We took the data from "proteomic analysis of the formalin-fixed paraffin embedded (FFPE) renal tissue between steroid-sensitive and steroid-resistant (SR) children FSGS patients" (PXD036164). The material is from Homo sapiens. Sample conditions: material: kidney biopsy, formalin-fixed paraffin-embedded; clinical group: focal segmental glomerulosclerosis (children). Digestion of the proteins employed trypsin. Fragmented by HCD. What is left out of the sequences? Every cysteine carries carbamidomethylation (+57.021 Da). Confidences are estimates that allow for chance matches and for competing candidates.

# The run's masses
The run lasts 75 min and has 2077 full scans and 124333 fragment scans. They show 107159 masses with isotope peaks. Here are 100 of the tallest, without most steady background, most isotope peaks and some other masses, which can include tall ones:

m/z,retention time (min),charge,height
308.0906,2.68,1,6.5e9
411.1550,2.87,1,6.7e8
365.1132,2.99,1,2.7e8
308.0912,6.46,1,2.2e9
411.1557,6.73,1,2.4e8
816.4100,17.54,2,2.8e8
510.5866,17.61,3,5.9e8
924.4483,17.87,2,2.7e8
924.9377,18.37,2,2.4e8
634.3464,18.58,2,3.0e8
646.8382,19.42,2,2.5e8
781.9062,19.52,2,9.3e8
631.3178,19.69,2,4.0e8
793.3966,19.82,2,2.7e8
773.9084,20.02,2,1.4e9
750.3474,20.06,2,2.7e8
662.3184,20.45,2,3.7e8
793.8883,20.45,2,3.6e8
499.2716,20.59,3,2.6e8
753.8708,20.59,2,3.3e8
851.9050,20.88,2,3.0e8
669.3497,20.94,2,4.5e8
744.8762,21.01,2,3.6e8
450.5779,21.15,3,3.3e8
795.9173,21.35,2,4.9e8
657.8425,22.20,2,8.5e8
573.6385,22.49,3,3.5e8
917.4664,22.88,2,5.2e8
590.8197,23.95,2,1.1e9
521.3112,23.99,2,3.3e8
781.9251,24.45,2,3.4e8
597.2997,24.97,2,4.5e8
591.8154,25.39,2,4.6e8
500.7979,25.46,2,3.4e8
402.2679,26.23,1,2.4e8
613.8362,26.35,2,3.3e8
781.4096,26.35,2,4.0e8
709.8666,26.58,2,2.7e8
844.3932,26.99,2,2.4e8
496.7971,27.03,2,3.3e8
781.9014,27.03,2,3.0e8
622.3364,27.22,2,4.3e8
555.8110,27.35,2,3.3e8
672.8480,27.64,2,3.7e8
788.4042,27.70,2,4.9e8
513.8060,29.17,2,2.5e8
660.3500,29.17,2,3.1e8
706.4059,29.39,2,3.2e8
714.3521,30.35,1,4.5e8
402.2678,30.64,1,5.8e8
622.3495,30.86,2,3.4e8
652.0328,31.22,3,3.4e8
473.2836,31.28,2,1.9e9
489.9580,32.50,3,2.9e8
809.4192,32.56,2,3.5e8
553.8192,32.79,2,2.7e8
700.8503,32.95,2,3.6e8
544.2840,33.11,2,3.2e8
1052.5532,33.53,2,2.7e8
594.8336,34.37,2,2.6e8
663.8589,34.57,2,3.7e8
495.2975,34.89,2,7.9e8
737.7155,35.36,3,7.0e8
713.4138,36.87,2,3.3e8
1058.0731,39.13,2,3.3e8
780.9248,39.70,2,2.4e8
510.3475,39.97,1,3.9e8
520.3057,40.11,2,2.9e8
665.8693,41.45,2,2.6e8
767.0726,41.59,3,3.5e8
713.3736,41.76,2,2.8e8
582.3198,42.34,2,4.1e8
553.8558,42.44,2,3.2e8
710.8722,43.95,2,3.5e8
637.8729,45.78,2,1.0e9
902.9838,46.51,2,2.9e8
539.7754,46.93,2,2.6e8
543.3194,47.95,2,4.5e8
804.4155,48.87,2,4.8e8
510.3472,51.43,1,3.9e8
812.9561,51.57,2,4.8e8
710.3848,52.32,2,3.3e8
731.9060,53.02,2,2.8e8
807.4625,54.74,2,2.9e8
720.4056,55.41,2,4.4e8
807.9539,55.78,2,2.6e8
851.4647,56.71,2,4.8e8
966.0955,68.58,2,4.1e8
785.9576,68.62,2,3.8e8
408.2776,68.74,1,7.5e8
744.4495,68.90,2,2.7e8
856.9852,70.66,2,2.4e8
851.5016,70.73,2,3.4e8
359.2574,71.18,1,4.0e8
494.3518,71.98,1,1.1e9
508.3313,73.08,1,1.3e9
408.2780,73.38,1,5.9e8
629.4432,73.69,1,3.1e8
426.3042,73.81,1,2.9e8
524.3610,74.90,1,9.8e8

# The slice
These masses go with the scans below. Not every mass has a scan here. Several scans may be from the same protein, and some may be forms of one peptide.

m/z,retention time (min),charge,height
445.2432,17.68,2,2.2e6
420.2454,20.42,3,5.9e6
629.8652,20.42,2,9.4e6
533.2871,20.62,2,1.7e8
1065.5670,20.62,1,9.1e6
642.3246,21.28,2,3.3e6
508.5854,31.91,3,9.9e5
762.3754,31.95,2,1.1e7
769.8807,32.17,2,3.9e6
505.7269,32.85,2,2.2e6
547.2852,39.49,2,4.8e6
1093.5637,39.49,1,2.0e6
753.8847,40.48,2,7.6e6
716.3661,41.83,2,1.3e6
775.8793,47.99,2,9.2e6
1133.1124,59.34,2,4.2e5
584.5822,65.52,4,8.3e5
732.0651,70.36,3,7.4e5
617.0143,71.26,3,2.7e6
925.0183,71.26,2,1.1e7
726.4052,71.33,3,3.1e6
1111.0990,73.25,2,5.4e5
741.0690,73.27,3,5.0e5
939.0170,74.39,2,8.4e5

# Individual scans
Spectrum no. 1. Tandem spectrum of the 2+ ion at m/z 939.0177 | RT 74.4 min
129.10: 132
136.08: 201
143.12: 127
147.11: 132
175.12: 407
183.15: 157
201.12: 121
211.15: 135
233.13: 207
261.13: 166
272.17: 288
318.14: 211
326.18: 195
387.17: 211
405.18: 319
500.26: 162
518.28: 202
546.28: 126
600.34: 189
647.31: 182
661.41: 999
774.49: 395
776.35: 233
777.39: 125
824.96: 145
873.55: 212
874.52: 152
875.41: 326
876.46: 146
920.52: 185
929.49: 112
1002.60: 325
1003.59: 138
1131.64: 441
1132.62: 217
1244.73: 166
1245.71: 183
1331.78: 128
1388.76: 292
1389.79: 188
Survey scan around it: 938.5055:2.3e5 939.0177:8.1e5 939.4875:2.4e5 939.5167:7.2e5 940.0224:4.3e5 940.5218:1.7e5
Peptide: (+27.99)-SIPYGSLEEVIPYLIR (prob. 80%) / none of these (prob. 20%)
Protein: Hydroxyproline dehydrogenase (PRODH2, Q9UF12), if the peptide is right
Interpreted peaks: 661.41 (y5), 1131.64 (y9), 175.12 (y1), 774.49 (y6), 875.41 (b8), 1002.60 (y8), 1388.76 (y12), 873.55 (y7), 318.14 (internal PYG), 136.08 (imm. Y), 326.18 (b3), 647.31 (internal PYGSLE), 1244.73 (y10), 183.15 (internal IP-CO), 824.96 (y14 2+), 211.15 (internal IP), 1331.78 (y11), 201.12 (a2)

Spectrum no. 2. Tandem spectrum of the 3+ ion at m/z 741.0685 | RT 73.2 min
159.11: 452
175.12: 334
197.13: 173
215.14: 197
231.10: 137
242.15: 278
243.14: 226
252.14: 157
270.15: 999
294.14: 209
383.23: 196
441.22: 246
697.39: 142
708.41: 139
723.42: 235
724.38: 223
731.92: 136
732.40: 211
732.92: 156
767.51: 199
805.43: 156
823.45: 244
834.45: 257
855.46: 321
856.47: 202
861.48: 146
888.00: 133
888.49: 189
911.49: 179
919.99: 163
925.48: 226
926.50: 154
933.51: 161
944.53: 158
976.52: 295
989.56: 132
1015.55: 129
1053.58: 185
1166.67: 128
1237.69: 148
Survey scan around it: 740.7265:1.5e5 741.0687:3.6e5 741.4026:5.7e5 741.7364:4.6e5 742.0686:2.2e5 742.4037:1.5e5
Peptide: (+27.99)-LQLETEIEALKEELLFM(+15.99)K (prob. 85%) / none of these (prob. 15%)
Protein: Keratin, type I cytoskeletal 18 (KRT18, P05783) (or a close relative)
Interpreted peaks: 270.15 (b2), 855.46 (b7), 976.52 (y16 2+), 242.15 (a2), 834.45 (b14 2+), 441.22 (y3), 925.48 (y7), 243.14 (internal LE), 294.14 (y2), 215.14 (internal LE-CO), 383.23 (b3), 1053.58 (y8), 911.49 (y15-NH3 2+), 919.99 (y15 2+), 944.53 (y16-CH4SO 2+), 252.14 (b2-H2O), 1237.69 (y10), 861.48 (y7-CH4SO), 231.10 (internal ET), 731.92 (y12-NH3 2+), 1166.67 (y9)

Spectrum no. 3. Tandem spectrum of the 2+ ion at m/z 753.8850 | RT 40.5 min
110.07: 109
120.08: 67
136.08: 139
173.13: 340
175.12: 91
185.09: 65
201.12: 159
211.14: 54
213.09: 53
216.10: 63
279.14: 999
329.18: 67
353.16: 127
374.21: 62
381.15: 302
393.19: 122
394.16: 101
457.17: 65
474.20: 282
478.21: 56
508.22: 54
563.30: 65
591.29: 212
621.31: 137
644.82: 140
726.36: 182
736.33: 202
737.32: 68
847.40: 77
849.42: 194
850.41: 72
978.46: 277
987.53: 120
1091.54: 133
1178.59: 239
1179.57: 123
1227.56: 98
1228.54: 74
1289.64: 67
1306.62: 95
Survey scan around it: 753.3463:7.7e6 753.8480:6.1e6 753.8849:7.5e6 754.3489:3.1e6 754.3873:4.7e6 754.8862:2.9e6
Peptide: TVQSLEIDLDSMR (prob. 99%)
Protein: Keratin, type I cytoskeletal 18 (KRT18, P05783) (or a close relative)
Interpreted peaks: 173.13 (a2), 978.46 (y8), 736.33 (y6), 849.42 (y7), 201.12 (b2), 644.82 (y11-H2O 2+), 621.31 (y5), 1091.54 (y9), 393.19 (y3), 175.12 (y1), 329.18 (b3), 508.22 (y4)
Another precursor seems to contribute: DAGHPLYPFNDPY [z=2] - 279.14 (y2), 381.15 (b4), 394.16 (y3), 478.21 (b5), 591.29 (b6)

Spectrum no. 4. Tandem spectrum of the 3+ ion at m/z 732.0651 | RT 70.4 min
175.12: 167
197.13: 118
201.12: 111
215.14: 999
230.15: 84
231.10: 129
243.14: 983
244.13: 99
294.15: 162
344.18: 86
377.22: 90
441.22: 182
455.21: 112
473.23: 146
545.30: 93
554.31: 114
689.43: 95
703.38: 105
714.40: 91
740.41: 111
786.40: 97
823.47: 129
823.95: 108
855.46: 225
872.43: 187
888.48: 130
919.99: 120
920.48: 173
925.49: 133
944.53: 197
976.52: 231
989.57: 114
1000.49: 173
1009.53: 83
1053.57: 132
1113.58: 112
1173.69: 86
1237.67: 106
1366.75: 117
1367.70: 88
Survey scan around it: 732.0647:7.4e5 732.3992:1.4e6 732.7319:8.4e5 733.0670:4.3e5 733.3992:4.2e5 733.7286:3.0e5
Relative to scan 2, the neutral mass is about 27.01 Da lighter. The peaks in common include scan 2's y2, y3, y7, y8, y10, y15 2+ and y16 2+. Moved by the same mass: that scan's b2 to 243.14.
Peptide: LQ(+0.98)LETEIEALKEELLFM(+15.99)K (prob. 98%)
Protein: Keratin, type I cytoskeletal 18 (KRT18, P05783) (or a close relative)
Interpreted peaks: 215.14 (a2), 243.14 (b2), 976.52 (y16 2+), 855.46 (y14 2+), 944.53 (y16-CH4SO 2+), 441.22 (y3), 920.48 (y15 2+ M+1), 294.15 (y2), 473.23 (internal Q(+0.98)LET), 925.49 (y7), 1053.57 (y8), 231.10 (internal ET), 919.99 (y15 2+), 1366.75 (y11), 989.57 (y8-CH4SO), 554.31 (y4), 740.41 (y12 2+), 1237.67 (y10), 377.22 (y3-CH4SO), 1173.69 (y10-CH4SO), 344.18 (internal LET), 230.15 (y2-CH4SO)

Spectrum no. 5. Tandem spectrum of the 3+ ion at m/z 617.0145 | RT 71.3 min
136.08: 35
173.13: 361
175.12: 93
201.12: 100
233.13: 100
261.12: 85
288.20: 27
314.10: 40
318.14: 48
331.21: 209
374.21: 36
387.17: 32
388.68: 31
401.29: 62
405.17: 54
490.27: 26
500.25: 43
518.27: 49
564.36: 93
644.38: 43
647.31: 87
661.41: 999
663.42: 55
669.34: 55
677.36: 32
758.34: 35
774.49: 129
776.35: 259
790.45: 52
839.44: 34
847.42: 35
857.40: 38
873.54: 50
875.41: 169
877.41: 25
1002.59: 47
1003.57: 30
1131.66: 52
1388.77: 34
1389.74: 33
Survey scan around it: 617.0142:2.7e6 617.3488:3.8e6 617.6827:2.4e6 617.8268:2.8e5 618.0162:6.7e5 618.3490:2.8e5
Peptide: SIPYGSLEEVIPYLIR (prob. 99%)
Protein: Hydroxyproline dehydrogenase (PRODH2, Q9UF12)
Interpreted peaks: 661.41 (y5), 173.13 (a2), 331.21 (y5 2+), 774.49 (y6), 233.13 (internal PY-CO), 201.12 (b2), 564.36 (y4), 175.12 (y1), 647.31 (internal PYGSLE), 261.12 (internal PY), 401.29 (y3), 1131.66 (y9), 873.54 (y7), 518.27 (b5), 318.14 (internal PYG), 1002.59 (y8), 500.25 (b5-H2O), 644.38 (y5-NH3), 374.21 (internal IPY), 136.08 (imm. Y), 847.42 (b8), 1388.77 (y12), 288.20 (y2)

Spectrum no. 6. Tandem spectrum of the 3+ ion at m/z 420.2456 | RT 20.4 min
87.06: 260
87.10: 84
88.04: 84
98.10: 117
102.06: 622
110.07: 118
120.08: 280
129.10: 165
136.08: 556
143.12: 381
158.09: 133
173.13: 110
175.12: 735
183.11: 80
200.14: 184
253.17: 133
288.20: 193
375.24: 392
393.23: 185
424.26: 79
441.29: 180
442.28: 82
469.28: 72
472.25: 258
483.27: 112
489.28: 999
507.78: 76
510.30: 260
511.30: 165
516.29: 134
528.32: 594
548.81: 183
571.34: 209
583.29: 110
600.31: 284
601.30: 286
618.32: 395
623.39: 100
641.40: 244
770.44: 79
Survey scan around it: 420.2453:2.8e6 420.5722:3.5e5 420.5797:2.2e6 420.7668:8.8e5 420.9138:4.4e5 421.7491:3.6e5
Peptide: NLK(+14.02)ASLENSLR (prob. 85%) / none of these (prob. 15%)
Protein: Keratin, type I cytoskeletal 18 (KRT18, P05783) (or a close relative)
Interpreted peaks: 489.28 (y4), 175.12 (y1), 102.06 (imm. E), 528.32 (b5), 618.32 (y5), 375.24 (y3), 601.30 (y5-NH3), 600.31 (y5-H2O), 87.06 (a1), 510.30 (b5-H2O), 472.25 (y4-NH3), 641.40 (b6), 288.20 (y2), 200.14 (a2), 441.29 (b4), 158.09 (y1-NH3), 623.39 (b6-H2O), 770.44 (b7), 424.26 (b4-NH3), 507.78 (y9-NH3 2+)

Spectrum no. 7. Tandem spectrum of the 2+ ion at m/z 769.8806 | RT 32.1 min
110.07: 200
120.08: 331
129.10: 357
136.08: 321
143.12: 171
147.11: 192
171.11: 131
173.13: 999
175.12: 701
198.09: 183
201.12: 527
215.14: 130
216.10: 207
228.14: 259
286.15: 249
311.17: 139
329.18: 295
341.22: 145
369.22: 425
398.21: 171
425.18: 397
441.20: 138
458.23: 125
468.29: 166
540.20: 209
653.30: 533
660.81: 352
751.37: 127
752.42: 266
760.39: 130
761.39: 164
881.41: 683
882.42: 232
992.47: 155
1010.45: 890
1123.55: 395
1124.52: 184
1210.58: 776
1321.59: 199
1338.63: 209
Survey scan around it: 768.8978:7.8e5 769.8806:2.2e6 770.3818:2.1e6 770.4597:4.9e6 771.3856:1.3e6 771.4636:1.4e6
Relative to scan 3, this peptide measures about 31.99 Da heavier. The peaks in common include that scan's b2, b3 and y1. Moved by the same mass: that scan's y3 to 425.18, y4 to 540.20, y5 to 653.30, y7 to 881.41, y8 to 1010.45.
Peptide: TVQSLEIDLDSM(+31.99)R (prob. 85%) / none of these (prob. 15%)
Protein: Keratin, type I cytoskeletal 18 (KRT18, P05783) (or a close relative)
Interpreted peaks: 173.13 (a2), 1010.45 (y8), 1210.58 (y10), 175.12 (y1), 881.41 (y7), 653.30 (y5), 201.12 (b2), 425.18 (y3), 1123.55 (y9), 660.81 (y11-H2O 2+), 329.18 (b3), 228.14 (internal VQ), 1338.63 (y11), 540.20 (y4), 216.10 (internal QS), 1321.59 (y11-NH3), 198.09 (internal QS-H2O), 398.21 (b4-H2O), 311.17 (b3-H2O), 441.20 (y7 2+)

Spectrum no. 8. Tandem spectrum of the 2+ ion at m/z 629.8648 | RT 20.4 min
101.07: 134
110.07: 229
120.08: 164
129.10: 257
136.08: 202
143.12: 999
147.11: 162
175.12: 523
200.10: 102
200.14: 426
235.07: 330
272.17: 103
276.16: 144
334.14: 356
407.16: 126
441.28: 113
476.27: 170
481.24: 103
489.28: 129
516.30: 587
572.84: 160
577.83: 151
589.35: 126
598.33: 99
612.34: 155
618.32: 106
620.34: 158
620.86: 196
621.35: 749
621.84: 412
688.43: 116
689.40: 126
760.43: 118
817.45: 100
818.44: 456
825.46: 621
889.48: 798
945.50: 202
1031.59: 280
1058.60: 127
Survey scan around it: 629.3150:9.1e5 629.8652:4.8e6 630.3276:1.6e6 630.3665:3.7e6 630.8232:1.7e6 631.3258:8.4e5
Same neutral mass as scan 6, in a different charge state and at about the same time. Recurring here: scan 6's b4, y1, y4 and y5.
Peptide: NLK(+14.02)ASLENSLR (prob. 90%)
Protein: Keratin, type I cytoskeletal 18 (KRT18, P05783) (or a close relative)
Interpreted peaks: 889.48 (y8), 621.35 (prec-NH3 2+), 516.30 (y9 2+), 175.12 (y1), 818.44 (y7), 200.14 (a2), 1031.59 (y9), 620.86 (prec-H2O 2+), 572.84 (y10 2+), 489.28 (y4), 441.28 (b4), 618.32 (y5)

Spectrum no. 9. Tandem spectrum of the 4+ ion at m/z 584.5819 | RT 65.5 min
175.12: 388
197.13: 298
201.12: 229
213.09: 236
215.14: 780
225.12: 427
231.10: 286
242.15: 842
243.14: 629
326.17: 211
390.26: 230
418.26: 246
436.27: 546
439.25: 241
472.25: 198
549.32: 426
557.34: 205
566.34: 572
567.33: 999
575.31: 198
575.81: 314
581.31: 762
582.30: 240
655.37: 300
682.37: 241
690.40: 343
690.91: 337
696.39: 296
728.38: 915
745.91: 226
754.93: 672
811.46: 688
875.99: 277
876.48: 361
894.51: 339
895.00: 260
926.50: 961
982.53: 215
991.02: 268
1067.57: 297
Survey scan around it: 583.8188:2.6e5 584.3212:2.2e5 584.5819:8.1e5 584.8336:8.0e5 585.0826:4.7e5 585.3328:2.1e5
Peptide: LQLETEIEALKEELLFM(+15.99)K(+14.02)K (prob. 20%) / LQLETEIEALKE(+14.02)ELLFM(+15.99)KK (prob. 5%) / LQLETEIEALKEE(+14.02)LLFM(+15.99)KK (prob. 5%) / none of these (prob. 70%)
These differ only in where the modification sits.
Protein: Keratin, type I cytoskeletal 18 (KRT18, P05783) (or a close relative), if the peptide is right
Interpreted peaks, assuming the first: 926.50 (y15 2+), 242.15 (b2), 811.46 (y13 2+), 754.93 (y12 2+), 225.12 (b2-NH3), 690.40 (y11 2+), 894.51 (y15-CH4SO 2+), 1067.57 (y8), 875.99 (y14 2+), 991.02 (y16 2+), 745.91 (y12-H2O 2+), 982.53 (y16-NH3 2+)

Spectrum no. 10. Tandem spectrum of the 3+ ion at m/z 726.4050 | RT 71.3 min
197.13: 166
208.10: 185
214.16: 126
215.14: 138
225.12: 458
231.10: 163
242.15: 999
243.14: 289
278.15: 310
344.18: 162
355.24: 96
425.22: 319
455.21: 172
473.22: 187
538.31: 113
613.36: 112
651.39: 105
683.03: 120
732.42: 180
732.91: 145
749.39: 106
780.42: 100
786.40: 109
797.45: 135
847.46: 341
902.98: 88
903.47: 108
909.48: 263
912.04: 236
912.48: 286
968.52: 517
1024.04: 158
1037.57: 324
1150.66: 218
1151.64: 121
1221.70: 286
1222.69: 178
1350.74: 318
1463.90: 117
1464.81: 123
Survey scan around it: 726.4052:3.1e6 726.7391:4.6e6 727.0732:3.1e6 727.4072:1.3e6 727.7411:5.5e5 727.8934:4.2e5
Peptide: LQLETEIEALKEELLFMK (prob. 99%)
Protein: Keratin, type I cytoskeletal 18 (KRT18, P05783) (or a close relative)
Interpreted peaks: 242.15 (b2), 968.52 (y16 2+), 225.12 (b2-NH3), 847.46 (y14 2+), 1037.57 (y8), 425.22 (y3), 1350.74 (y11), 278.15 (y2), 243.14 (internal LE), 1221.70 (y10), 909.48 (y7), 1150.66 (y9), 473.22 (internal LETE), 732.42 (y12 2+), 231.10 (internal ET), 344.18 (internal LET), 1024.04 (y17-NH3 2+), 215.14 (internal LE-CO), 214.16 (a2), 538.31 (y4), 903.47 (y15-NH3 2+), 651.39 (y5), 355.24 (b3), 902.98 (y15-H2O 2+)

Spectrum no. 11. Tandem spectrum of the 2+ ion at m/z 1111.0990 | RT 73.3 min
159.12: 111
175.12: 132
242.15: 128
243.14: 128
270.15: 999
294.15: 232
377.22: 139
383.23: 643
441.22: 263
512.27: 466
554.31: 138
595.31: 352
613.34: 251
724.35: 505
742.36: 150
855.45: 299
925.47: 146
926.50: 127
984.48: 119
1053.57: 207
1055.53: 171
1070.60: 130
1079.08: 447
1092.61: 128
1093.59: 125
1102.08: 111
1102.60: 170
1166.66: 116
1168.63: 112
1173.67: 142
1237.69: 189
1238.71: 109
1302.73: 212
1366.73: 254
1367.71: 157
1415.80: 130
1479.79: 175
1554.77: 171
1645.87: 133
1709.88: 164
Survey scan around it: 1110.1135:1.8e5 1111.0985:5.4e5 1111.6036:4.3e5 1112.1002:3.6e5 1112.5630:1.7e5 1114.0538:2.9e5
Same neutral mass as scan 2, at another charge and at about the same time. Recurring here: scan 2's b3, b7, y2, y3, y7, y8, y9 and y10.
Peptide: (+27.99)-LQLETEIEALKEELLFM(+15.99)K (prob. 90%)
Protein: Keratin, type I cytoskeletal 18 (KRT18, P05783) (or a close relative)
Interpreted peaks: 270.15 (b2), 383.23 (b3), 724.35 (b6-H2O), 512.27 (b4), 595.31 (b5-H2O), 855.45 (b7), 441.22 (y3), 1366.73 (y11), 294.15 (y2), 1302.73 (y11-CH4SO), 1053.57 (y8), 1237.69 (y10), 1055.53 (b9), 1554.77 (b13), 1709.88 (y14), 742.36 (b6), 925.47 (y7), 377.22 (y3-CH4SO), 554.31 (y4), 243.14 (internal LE), 242.15 (a2), 984.48 (b8), 1166.66 (y9), 1168.63 (b10), 1102.08 (prec-H2O 2+)

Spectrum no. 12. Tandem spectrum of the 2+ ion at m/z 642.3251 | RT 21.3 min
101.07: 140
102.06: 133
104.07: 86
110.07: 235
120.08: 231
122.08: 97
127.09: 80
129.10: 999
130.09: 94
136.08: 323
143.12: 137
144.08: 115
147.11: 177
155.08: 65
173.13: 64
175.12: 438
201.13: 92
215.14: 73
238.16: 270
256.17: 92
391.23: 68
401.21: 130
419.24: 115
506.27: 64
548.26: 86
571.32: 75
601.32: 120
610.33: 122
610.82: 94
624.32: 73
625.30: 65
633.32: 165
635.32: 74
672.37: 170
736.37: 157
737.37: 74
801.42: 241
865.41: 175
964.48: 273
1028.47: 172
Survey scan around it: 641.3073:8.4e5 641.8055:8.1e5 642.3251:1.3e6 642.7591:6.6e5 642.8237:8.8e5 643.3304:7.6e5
Peptide: (+27.99)-VKYETELAM(+15.99)R (prob. 85%) / none of these (prob. 15%)
Protein: Keratin, type I cytoskeletal 18 (KRT18, P05783) (or a close relative)
Interpreted peaks: 175.12 (y1), 136.08 (imm. Y), 964.48 (y8-CH4SO), 238.16 (b2-H2O), 801.42 (y7-CH4SO), 865.41 (y7), 1028.47 (y8), 672.37 (y6-CH4SO), 633.32 (prec-H2O 2+), 736.37 (y6), 102.06 (imm. E), 401.21 (b3-H2O), 419.24 (b3), 256.17 (b2), 548.26 (b4), 635.32 (y5), 391.23 (a3), 506.27 (y4)

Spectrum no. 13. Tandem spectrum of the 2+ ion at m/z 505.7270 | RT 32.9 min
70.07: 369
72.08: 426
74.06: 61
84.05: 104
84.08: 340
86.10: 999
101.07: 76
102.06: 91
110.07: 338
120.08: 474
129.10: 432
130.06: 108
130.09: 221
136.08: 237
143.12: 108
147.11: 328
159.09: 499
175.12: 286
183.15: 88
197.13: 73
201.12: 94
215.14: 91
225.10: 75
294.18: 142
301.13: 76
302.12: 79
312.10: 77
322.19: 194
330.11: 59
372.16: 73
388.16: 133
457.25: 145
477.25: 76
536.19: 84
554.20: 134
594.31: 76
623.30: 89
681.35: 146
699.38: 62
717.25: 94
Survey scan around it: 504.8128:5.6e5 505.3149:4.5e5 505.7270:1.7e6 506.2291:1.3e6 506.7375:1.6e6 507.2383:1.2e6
Peptide: (+27.99)-DWSHYFK (prob. 80%) / none of these (prob. 20%)
Protein: Keratin, type I cytoskeletal 18 (KRT18, P05783) (or a close relative), if the peptide is right
Interpreted peaks: 159.09 (imm. W), 120.08 (imm. F), 129.10 (y1-H2O), 84.08 (imm. K-NH3), 110.07 (imm. H), 147.11 (y1), 136.08 (imm. Y), 130.09 (y1-NH3), 457.25 (y3), 294.18 (y2), 554.20 (b4), 388.16 (internal SHY), 536.19 (b4-H2O), 302.12 (a2), 312.10 (b2-H2O), 594.31 (y4), 330.11 (b2)

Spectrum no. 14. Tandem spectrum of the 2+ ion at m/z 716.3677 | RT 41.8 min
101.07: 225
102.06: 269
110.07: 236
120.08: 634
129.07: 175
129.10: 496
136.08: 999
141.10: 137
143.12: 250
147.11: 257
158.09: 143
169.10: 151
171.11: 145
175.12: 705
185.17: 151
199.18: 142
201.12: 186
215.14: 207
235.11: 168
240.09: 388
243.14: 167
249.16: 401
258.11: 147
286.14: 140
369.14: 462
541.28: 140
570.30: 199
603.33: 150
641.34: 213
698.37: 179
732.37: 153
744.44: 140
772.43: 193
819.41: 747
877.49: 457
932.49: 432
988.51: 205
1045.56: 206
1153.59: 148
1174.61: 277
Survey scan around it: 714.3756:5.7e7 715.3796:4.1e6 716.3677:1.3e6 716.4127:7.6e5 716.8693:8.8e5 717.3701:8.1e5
Peptide: EQELLSQ(+0.98)ELWR (prob. 99%)
Protein: Hydroxyproline dehydrogenase (PRODH2, Q9UF12)
Interpreted peaks: 819.41 (y6), 175.12 (y1), 369.14 (b3-H2O), 932.49 (y7), 240.09 (b2-H2O), 1174.61 (y9), 102.06 (a1), 101.07 (imm. Q), 1045.56 (y8), 732.37 (y5), 603.33 (y4), 258.11 (b2), 158.09 (y1-NH3)

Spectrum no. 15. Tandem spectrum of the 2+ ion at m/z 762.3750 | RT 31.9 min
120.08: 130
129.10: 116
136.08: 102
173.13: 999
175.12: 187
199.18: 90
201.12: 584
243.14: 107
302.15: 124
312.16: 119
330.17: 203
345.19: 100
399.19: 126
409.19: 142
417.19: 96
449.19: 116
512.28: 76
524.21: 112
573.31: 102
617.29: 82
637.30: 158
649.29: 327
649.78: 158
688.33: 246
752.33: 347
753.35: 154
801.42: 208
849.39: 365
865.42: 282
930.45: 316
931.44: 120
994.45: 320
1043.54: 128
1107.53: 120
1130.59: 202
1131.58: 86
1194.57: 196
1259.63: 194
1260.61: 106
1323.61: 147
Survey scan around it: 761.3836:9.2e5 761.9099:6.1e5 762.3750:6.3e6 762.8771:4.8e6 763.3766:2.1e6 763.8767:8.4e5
Relative to scan 7, the neutral mass is about 15.01 Da lighter. Recurring here: that scan's b2 and y1. Shifted by that mass: scan 7's y11 to 1323.61.
Peptide: TVQ(+0.98)SLEIDLDSM(+15.99)R (prob. 99%)
Protein: Keratin, type I cytoskeletal 18 (KRT18, P05783) (or a close relative)
Interpreted peaks: 173.13 (a2), 201.12 (b2), 752.33 (y6), 994.45 (y8), 930.45 (y8-CH4SO), 865.42 (y7), 688.33 (y6-CH4SO), 801.42 (y7-CH4SO), 330.17 (b3), 1194.57 (y10), 1259.63 (y11-CH4SO), 175.12 (y1), 637.30 (y5), 1323.61 (y11), 409.19 (y3), 1043.54 (y9-CH4SO), 399.19 (b4-H2O), 1107.53 (y9), 312.16 (b3-H2O), 524.21 (y4), 243.14 (internal LE), 573.31 (y5-CH4SO), 345.19 (y3-CH4SO), 417.19 (b4), 512.28 (b5-H2O)

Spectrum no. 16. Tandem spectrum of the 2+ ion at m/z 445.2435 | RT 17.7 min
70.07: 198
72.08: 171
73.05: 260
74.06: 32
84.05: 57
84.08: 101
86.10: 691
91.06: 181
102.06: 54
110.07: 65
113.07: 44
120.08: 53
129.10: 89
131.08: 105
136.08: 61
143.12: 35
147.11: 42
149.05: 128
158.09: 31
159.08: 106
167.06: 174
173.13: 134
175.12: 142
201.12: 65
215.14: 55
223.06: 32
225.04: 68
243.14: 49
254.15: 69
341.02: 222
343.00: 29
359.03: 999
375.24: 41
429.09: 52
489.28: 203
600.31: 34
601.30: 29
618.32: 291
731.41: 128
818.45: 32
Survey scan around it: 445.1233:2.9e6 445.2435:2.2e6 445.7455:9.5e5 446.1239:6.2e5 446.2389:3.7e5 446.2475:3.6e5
Compared with scan 6, the neutral mass is about 369.24 Da lighter. The peaks in common include that scan's y1, y3, y4 and y5. Shifted by that mass: that scan's b5 to 159.08 (b2 here).
Peptide: ASLENSLR (prob. 99%)
Protein: Keratin, type I cytoskeletal 18 (KRT18, P05783) (or a close relative)
Interpreted peaks: 86.10 (imm. L/I), 618.32 (y5), 489.28 (y4), 175.12 (y1), 731.41 (y6), 159.08 (b2), 131.08 (a2), 254.15 (b3-H2O), 84.05 (imm. E-H2O), 102.06 (imm. E), 375.24 (y3), 600.31 (y5-H2O), 158.09 (y1-NH3), 601.30 (y5-NH3)

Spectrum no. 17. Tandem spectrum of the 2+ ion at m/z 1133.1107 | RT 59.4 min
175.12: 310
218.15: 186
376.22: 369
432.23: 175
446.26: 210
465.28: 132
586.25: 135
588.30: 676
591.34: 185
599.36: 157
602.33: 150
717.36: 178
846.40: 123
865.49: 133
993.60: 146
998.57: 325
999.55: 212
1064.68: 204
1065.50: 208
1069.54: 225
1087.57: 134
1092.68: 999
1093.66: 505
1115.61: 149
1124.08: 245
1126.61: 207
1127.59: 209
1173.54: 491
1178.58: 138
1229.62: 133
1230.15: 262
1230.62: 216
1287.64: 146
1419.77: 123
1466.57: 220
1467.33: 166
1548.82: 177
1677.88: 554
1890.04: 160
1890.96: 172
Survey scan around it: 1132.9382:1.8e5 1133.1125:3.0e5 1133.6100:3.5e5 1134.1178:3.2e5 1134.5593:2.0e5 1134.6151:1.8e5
Peptide: (+27.99)-TLSLRPLLAVPTEEEPDSAAK (prob. 35%) / none of these (prob. 65%)
Protein: Hydroxyproline dehydrogenase (PRODH2, Q9UF12), if the peptide is right
Interpreted peaks: 1092.68 (b10), 588.30 (y6), 1677.88 (b15), 1173.54 (y11), 376.22 (y4), 1124.08 (prec-H2O 2+), 218.15 (y2), 717.36 (y7), 599.36 (b5), 993.60 (b9), 846.40 (y8)

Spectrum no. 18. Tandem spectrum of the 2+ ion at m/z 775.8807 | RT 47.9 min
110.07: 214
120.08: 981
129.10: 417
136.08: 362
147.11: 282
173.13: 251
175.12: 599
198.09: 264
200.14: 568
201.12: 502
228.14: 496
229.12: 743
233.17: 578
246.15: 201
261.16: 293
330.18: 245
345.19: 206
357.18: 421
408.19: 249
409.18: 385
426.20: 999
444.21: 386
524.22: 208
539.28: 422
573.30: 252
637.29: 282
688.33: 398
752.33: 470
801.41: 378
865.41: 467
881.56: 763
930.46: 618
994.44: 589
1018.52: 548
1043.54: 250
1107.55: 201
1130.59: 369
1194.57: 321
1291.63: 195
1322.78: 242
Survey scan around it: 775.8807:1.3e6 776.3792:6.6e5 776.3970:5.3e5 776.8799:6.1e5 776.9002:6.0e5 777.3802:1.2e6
Compared with scan 15, this peptide measures about 27.01 Da heavier. Recurring here: scan 15's y1, y3, y5, y6, y7, y8, y9 and y10. Shifted by that mass: scan 15's b3 to 357.18, b4 to 444.21.
Peptide: (+27.99)-TVQSLEIDLDSM(+15.99)R (prob. 85%) / none of these (prob. 15%)
Protein: Keratin, type I cytoskeletal 18 (KRT18, P05783) (or a close relative)
Interpreted peaks: 426.20 (b4-H2O), 229.12 (b2), 175.12 (y1), 994.44 (y8), 200.14 (internal VQ-CO), 201.12 (a2), 228.14 (internal VQ), 752.33 (y6), 865.41 (y7), 539.28 (b5-H2O), 357.18 (b3), 688.33 (y6-CH4SO), 444.21 (b4), 409.18 (y3), 801.41 (y7-CH4SO), 1194.57 (y10), 637.29 (y5), 1043.54 (y9-CH4SO), 1107.55 (y9)

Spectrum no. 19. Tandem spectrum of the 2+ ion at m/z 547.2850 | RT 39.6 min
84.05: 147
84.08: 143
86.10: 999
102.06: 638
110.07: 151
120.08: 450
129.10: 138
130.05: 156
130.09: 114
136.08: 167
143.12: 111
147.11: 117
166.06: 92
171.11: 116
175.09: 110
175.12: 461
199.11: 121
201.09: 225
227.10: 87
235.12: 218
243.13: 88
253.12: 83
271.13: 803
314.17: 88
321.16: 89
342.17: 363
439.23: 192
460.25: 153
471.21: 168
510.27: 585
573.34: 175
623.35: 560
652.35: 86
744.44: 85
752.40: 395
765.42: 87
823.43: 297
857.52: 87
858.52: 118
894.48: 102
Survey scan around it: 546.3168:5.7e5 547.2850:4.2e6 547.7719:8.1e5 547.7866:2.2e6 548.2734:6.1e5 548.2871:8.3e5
Peptide: (+27.99)-LEAEIATYR (prob. 90%)
Protein: Keratin, type I cytoskeletal 18 (KRT18, P05783) (or a close relative)
Interpreted peaks: 86.10 (imm. L/I), 271.13 (b2), 102.06 (imm. E), 510.27 (y4), 623.35 (y5), 175.12 (y1), 752.40 (y6), 342.17 (b3), 823.43 (y7), 201.09 (internal EA), 439.23 (y3), 471.21 (b4), 136.08 (imm. Y), 84.05 (imm. E-H2O), 321.16 (y2-NH3), 243.13 (a2), 314.17 (a3), 253.12 (b2-H2O)

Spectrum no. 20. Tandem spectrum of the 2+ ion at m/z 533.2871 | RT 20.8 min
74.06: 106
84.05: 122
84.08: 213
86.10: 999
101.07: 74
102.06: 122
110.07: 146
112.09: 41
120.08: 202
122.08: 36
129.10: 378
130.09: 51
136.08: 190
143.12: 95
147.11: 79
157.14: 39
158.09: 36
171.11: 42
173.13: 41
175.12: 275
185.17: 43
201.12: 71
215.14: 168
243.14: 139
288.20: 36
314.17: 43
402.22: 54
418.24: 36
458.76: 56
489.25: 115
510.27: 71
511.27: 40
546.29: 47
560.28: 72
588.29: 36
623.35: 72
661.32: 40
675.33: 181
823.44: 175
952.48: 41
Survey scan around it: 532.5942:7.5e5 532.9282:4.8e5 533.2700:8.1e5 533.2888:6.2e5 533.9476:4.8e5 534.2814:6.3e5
Relative to scan 19, this peptide measures about 28.00 Da lighter. Recurring here: that scan's y1, y4, y5 and y7. Moved by the same mass: that scan's b2 to 243.14, b3 to 314.17.
Peptide: LEAEIATYR (prob. 99%)
Protein: Keratin, type I cytoskeletal 18 (KRT18, P05783) (or a close relative)
Interpreted peaks: 86.10 (imm. L/I), 175.12 (y1), 136.08 (imm. Y), 823.44 (y7), 215.14 (a2), 243.14 (b2), 84.05 (imm. E-H2O), 102.06 (imm. E), 74.06 (imm. T), 623.35 (y5), 510.27 (y4), 314.17 (b3), 112.09 (imm. R-NH3), 952.48 (y8), 158.09 (y1-NH3)

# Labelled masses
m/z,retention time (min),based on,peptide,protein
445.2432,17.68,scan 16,ASLENSLR,KRT18 (or a close relative)
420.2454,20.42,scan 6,NLK(+14.02)ASLENSLR,KRT18 (or a close relative)
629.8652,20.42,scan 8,NLK(+14.02)ASLENSLR,KRT18 (or a close relative)
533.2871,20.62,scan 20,LEAEIATYR,KRT18 (or a close relative)
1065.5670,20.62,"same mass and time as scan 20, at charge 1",LEAEIATYR,KRT18 (or a close relative)
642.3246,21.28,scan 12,(+27.99)-VKYETELAM(+15.99)R,KRT18 (or a close relative)
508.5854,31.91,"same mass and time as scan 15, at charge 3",TVQ(+0.98)SLEIDLDSM(+15.99)R,KRT18 (or a close relative)
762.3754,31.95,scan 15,TVQ(+0.98)SLEIDLDSM(+15.99)R,KRT18 (or a close relative)
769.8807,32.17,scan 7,TVQSLEIDLDSM(+31.99)R,KRT18 (or a close relative)
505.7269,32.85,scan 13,(+27.99)-DWSHYFK (uncertain),"KRT18 (or a close relative), if the peptide is right"
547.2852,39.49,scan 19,(+27.99)-LEAEIATYR,KRT18 (or a close relative)
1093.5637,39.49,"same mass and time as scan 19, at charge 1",(+27.99)-LEAEIATYR,KRT18 (or a close relative)
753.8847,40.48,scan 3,TVQSLEIDLDSMR,KRT18 (or a close relative)
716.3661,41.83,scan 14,EQELLSQ(+0.98)ELWR,PRODH2
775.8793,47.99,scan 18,(+27.99)-TVQSLEIDLDSM(+15.99)R,KRT18 (or a close relative)
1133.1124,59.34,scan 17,(+27.99)-TLSLRPLLAVPTEEEPDSAAK (only a guess),"PRODH2, if the peptide is right"
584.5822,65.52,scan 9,LQLETEIEALKEELLFM(+15.99)K(+14.02)K (only a guess),"KRT18 (or a close relative), if the peptide is right"
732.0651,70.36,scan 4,LQ(+0.98)LETEIEALKEELLFM(+15.99)K,KRT18 (or a close relative)
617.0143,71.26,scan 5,SIPYGSLEEVIPYLIR,PRODH2
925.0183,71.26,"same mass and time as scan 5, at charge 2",SIPYGSLEEVIPYLIR,PRODH2
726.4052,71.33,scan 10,LQLETEIEALKEELLFMK,KRT18 (or a close relative)
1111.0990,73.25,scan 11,(+27.99)-LQLETEIEALKEELLFM(+15.99)K,KRT18 (or a close relative)
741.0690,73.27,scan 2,(+27.99)-LQLETEIEALKEELLFM(+15.99)K,KRT18 (or a close relative)
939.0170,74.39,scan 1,(+27.99)-SIPYGSLEEVIPYLIR (uncertain),"PRODH2, if the peptide is right"

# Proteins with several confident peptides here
- Scans 2, 3, 4, 6, 7, 8, 10, 11, 12, 15, 16, 18, 19 and 20: 6 peptides of Keratin, type I cytoskeletal 18 (KRT18, P05783). These scans cover residues 166-175, 197-214, 302-325 and 373-381 of its 430 residues. Scans 9 and 13 may belong here too.
- Scans 5 and 14: 2 peptides of Hydroxyproline dehydrogenase (PRODH2, Q9UF12). These scans cover residues 409-424 and 439-449 of its 460 residues. Scans 1 and 17 may belong here too.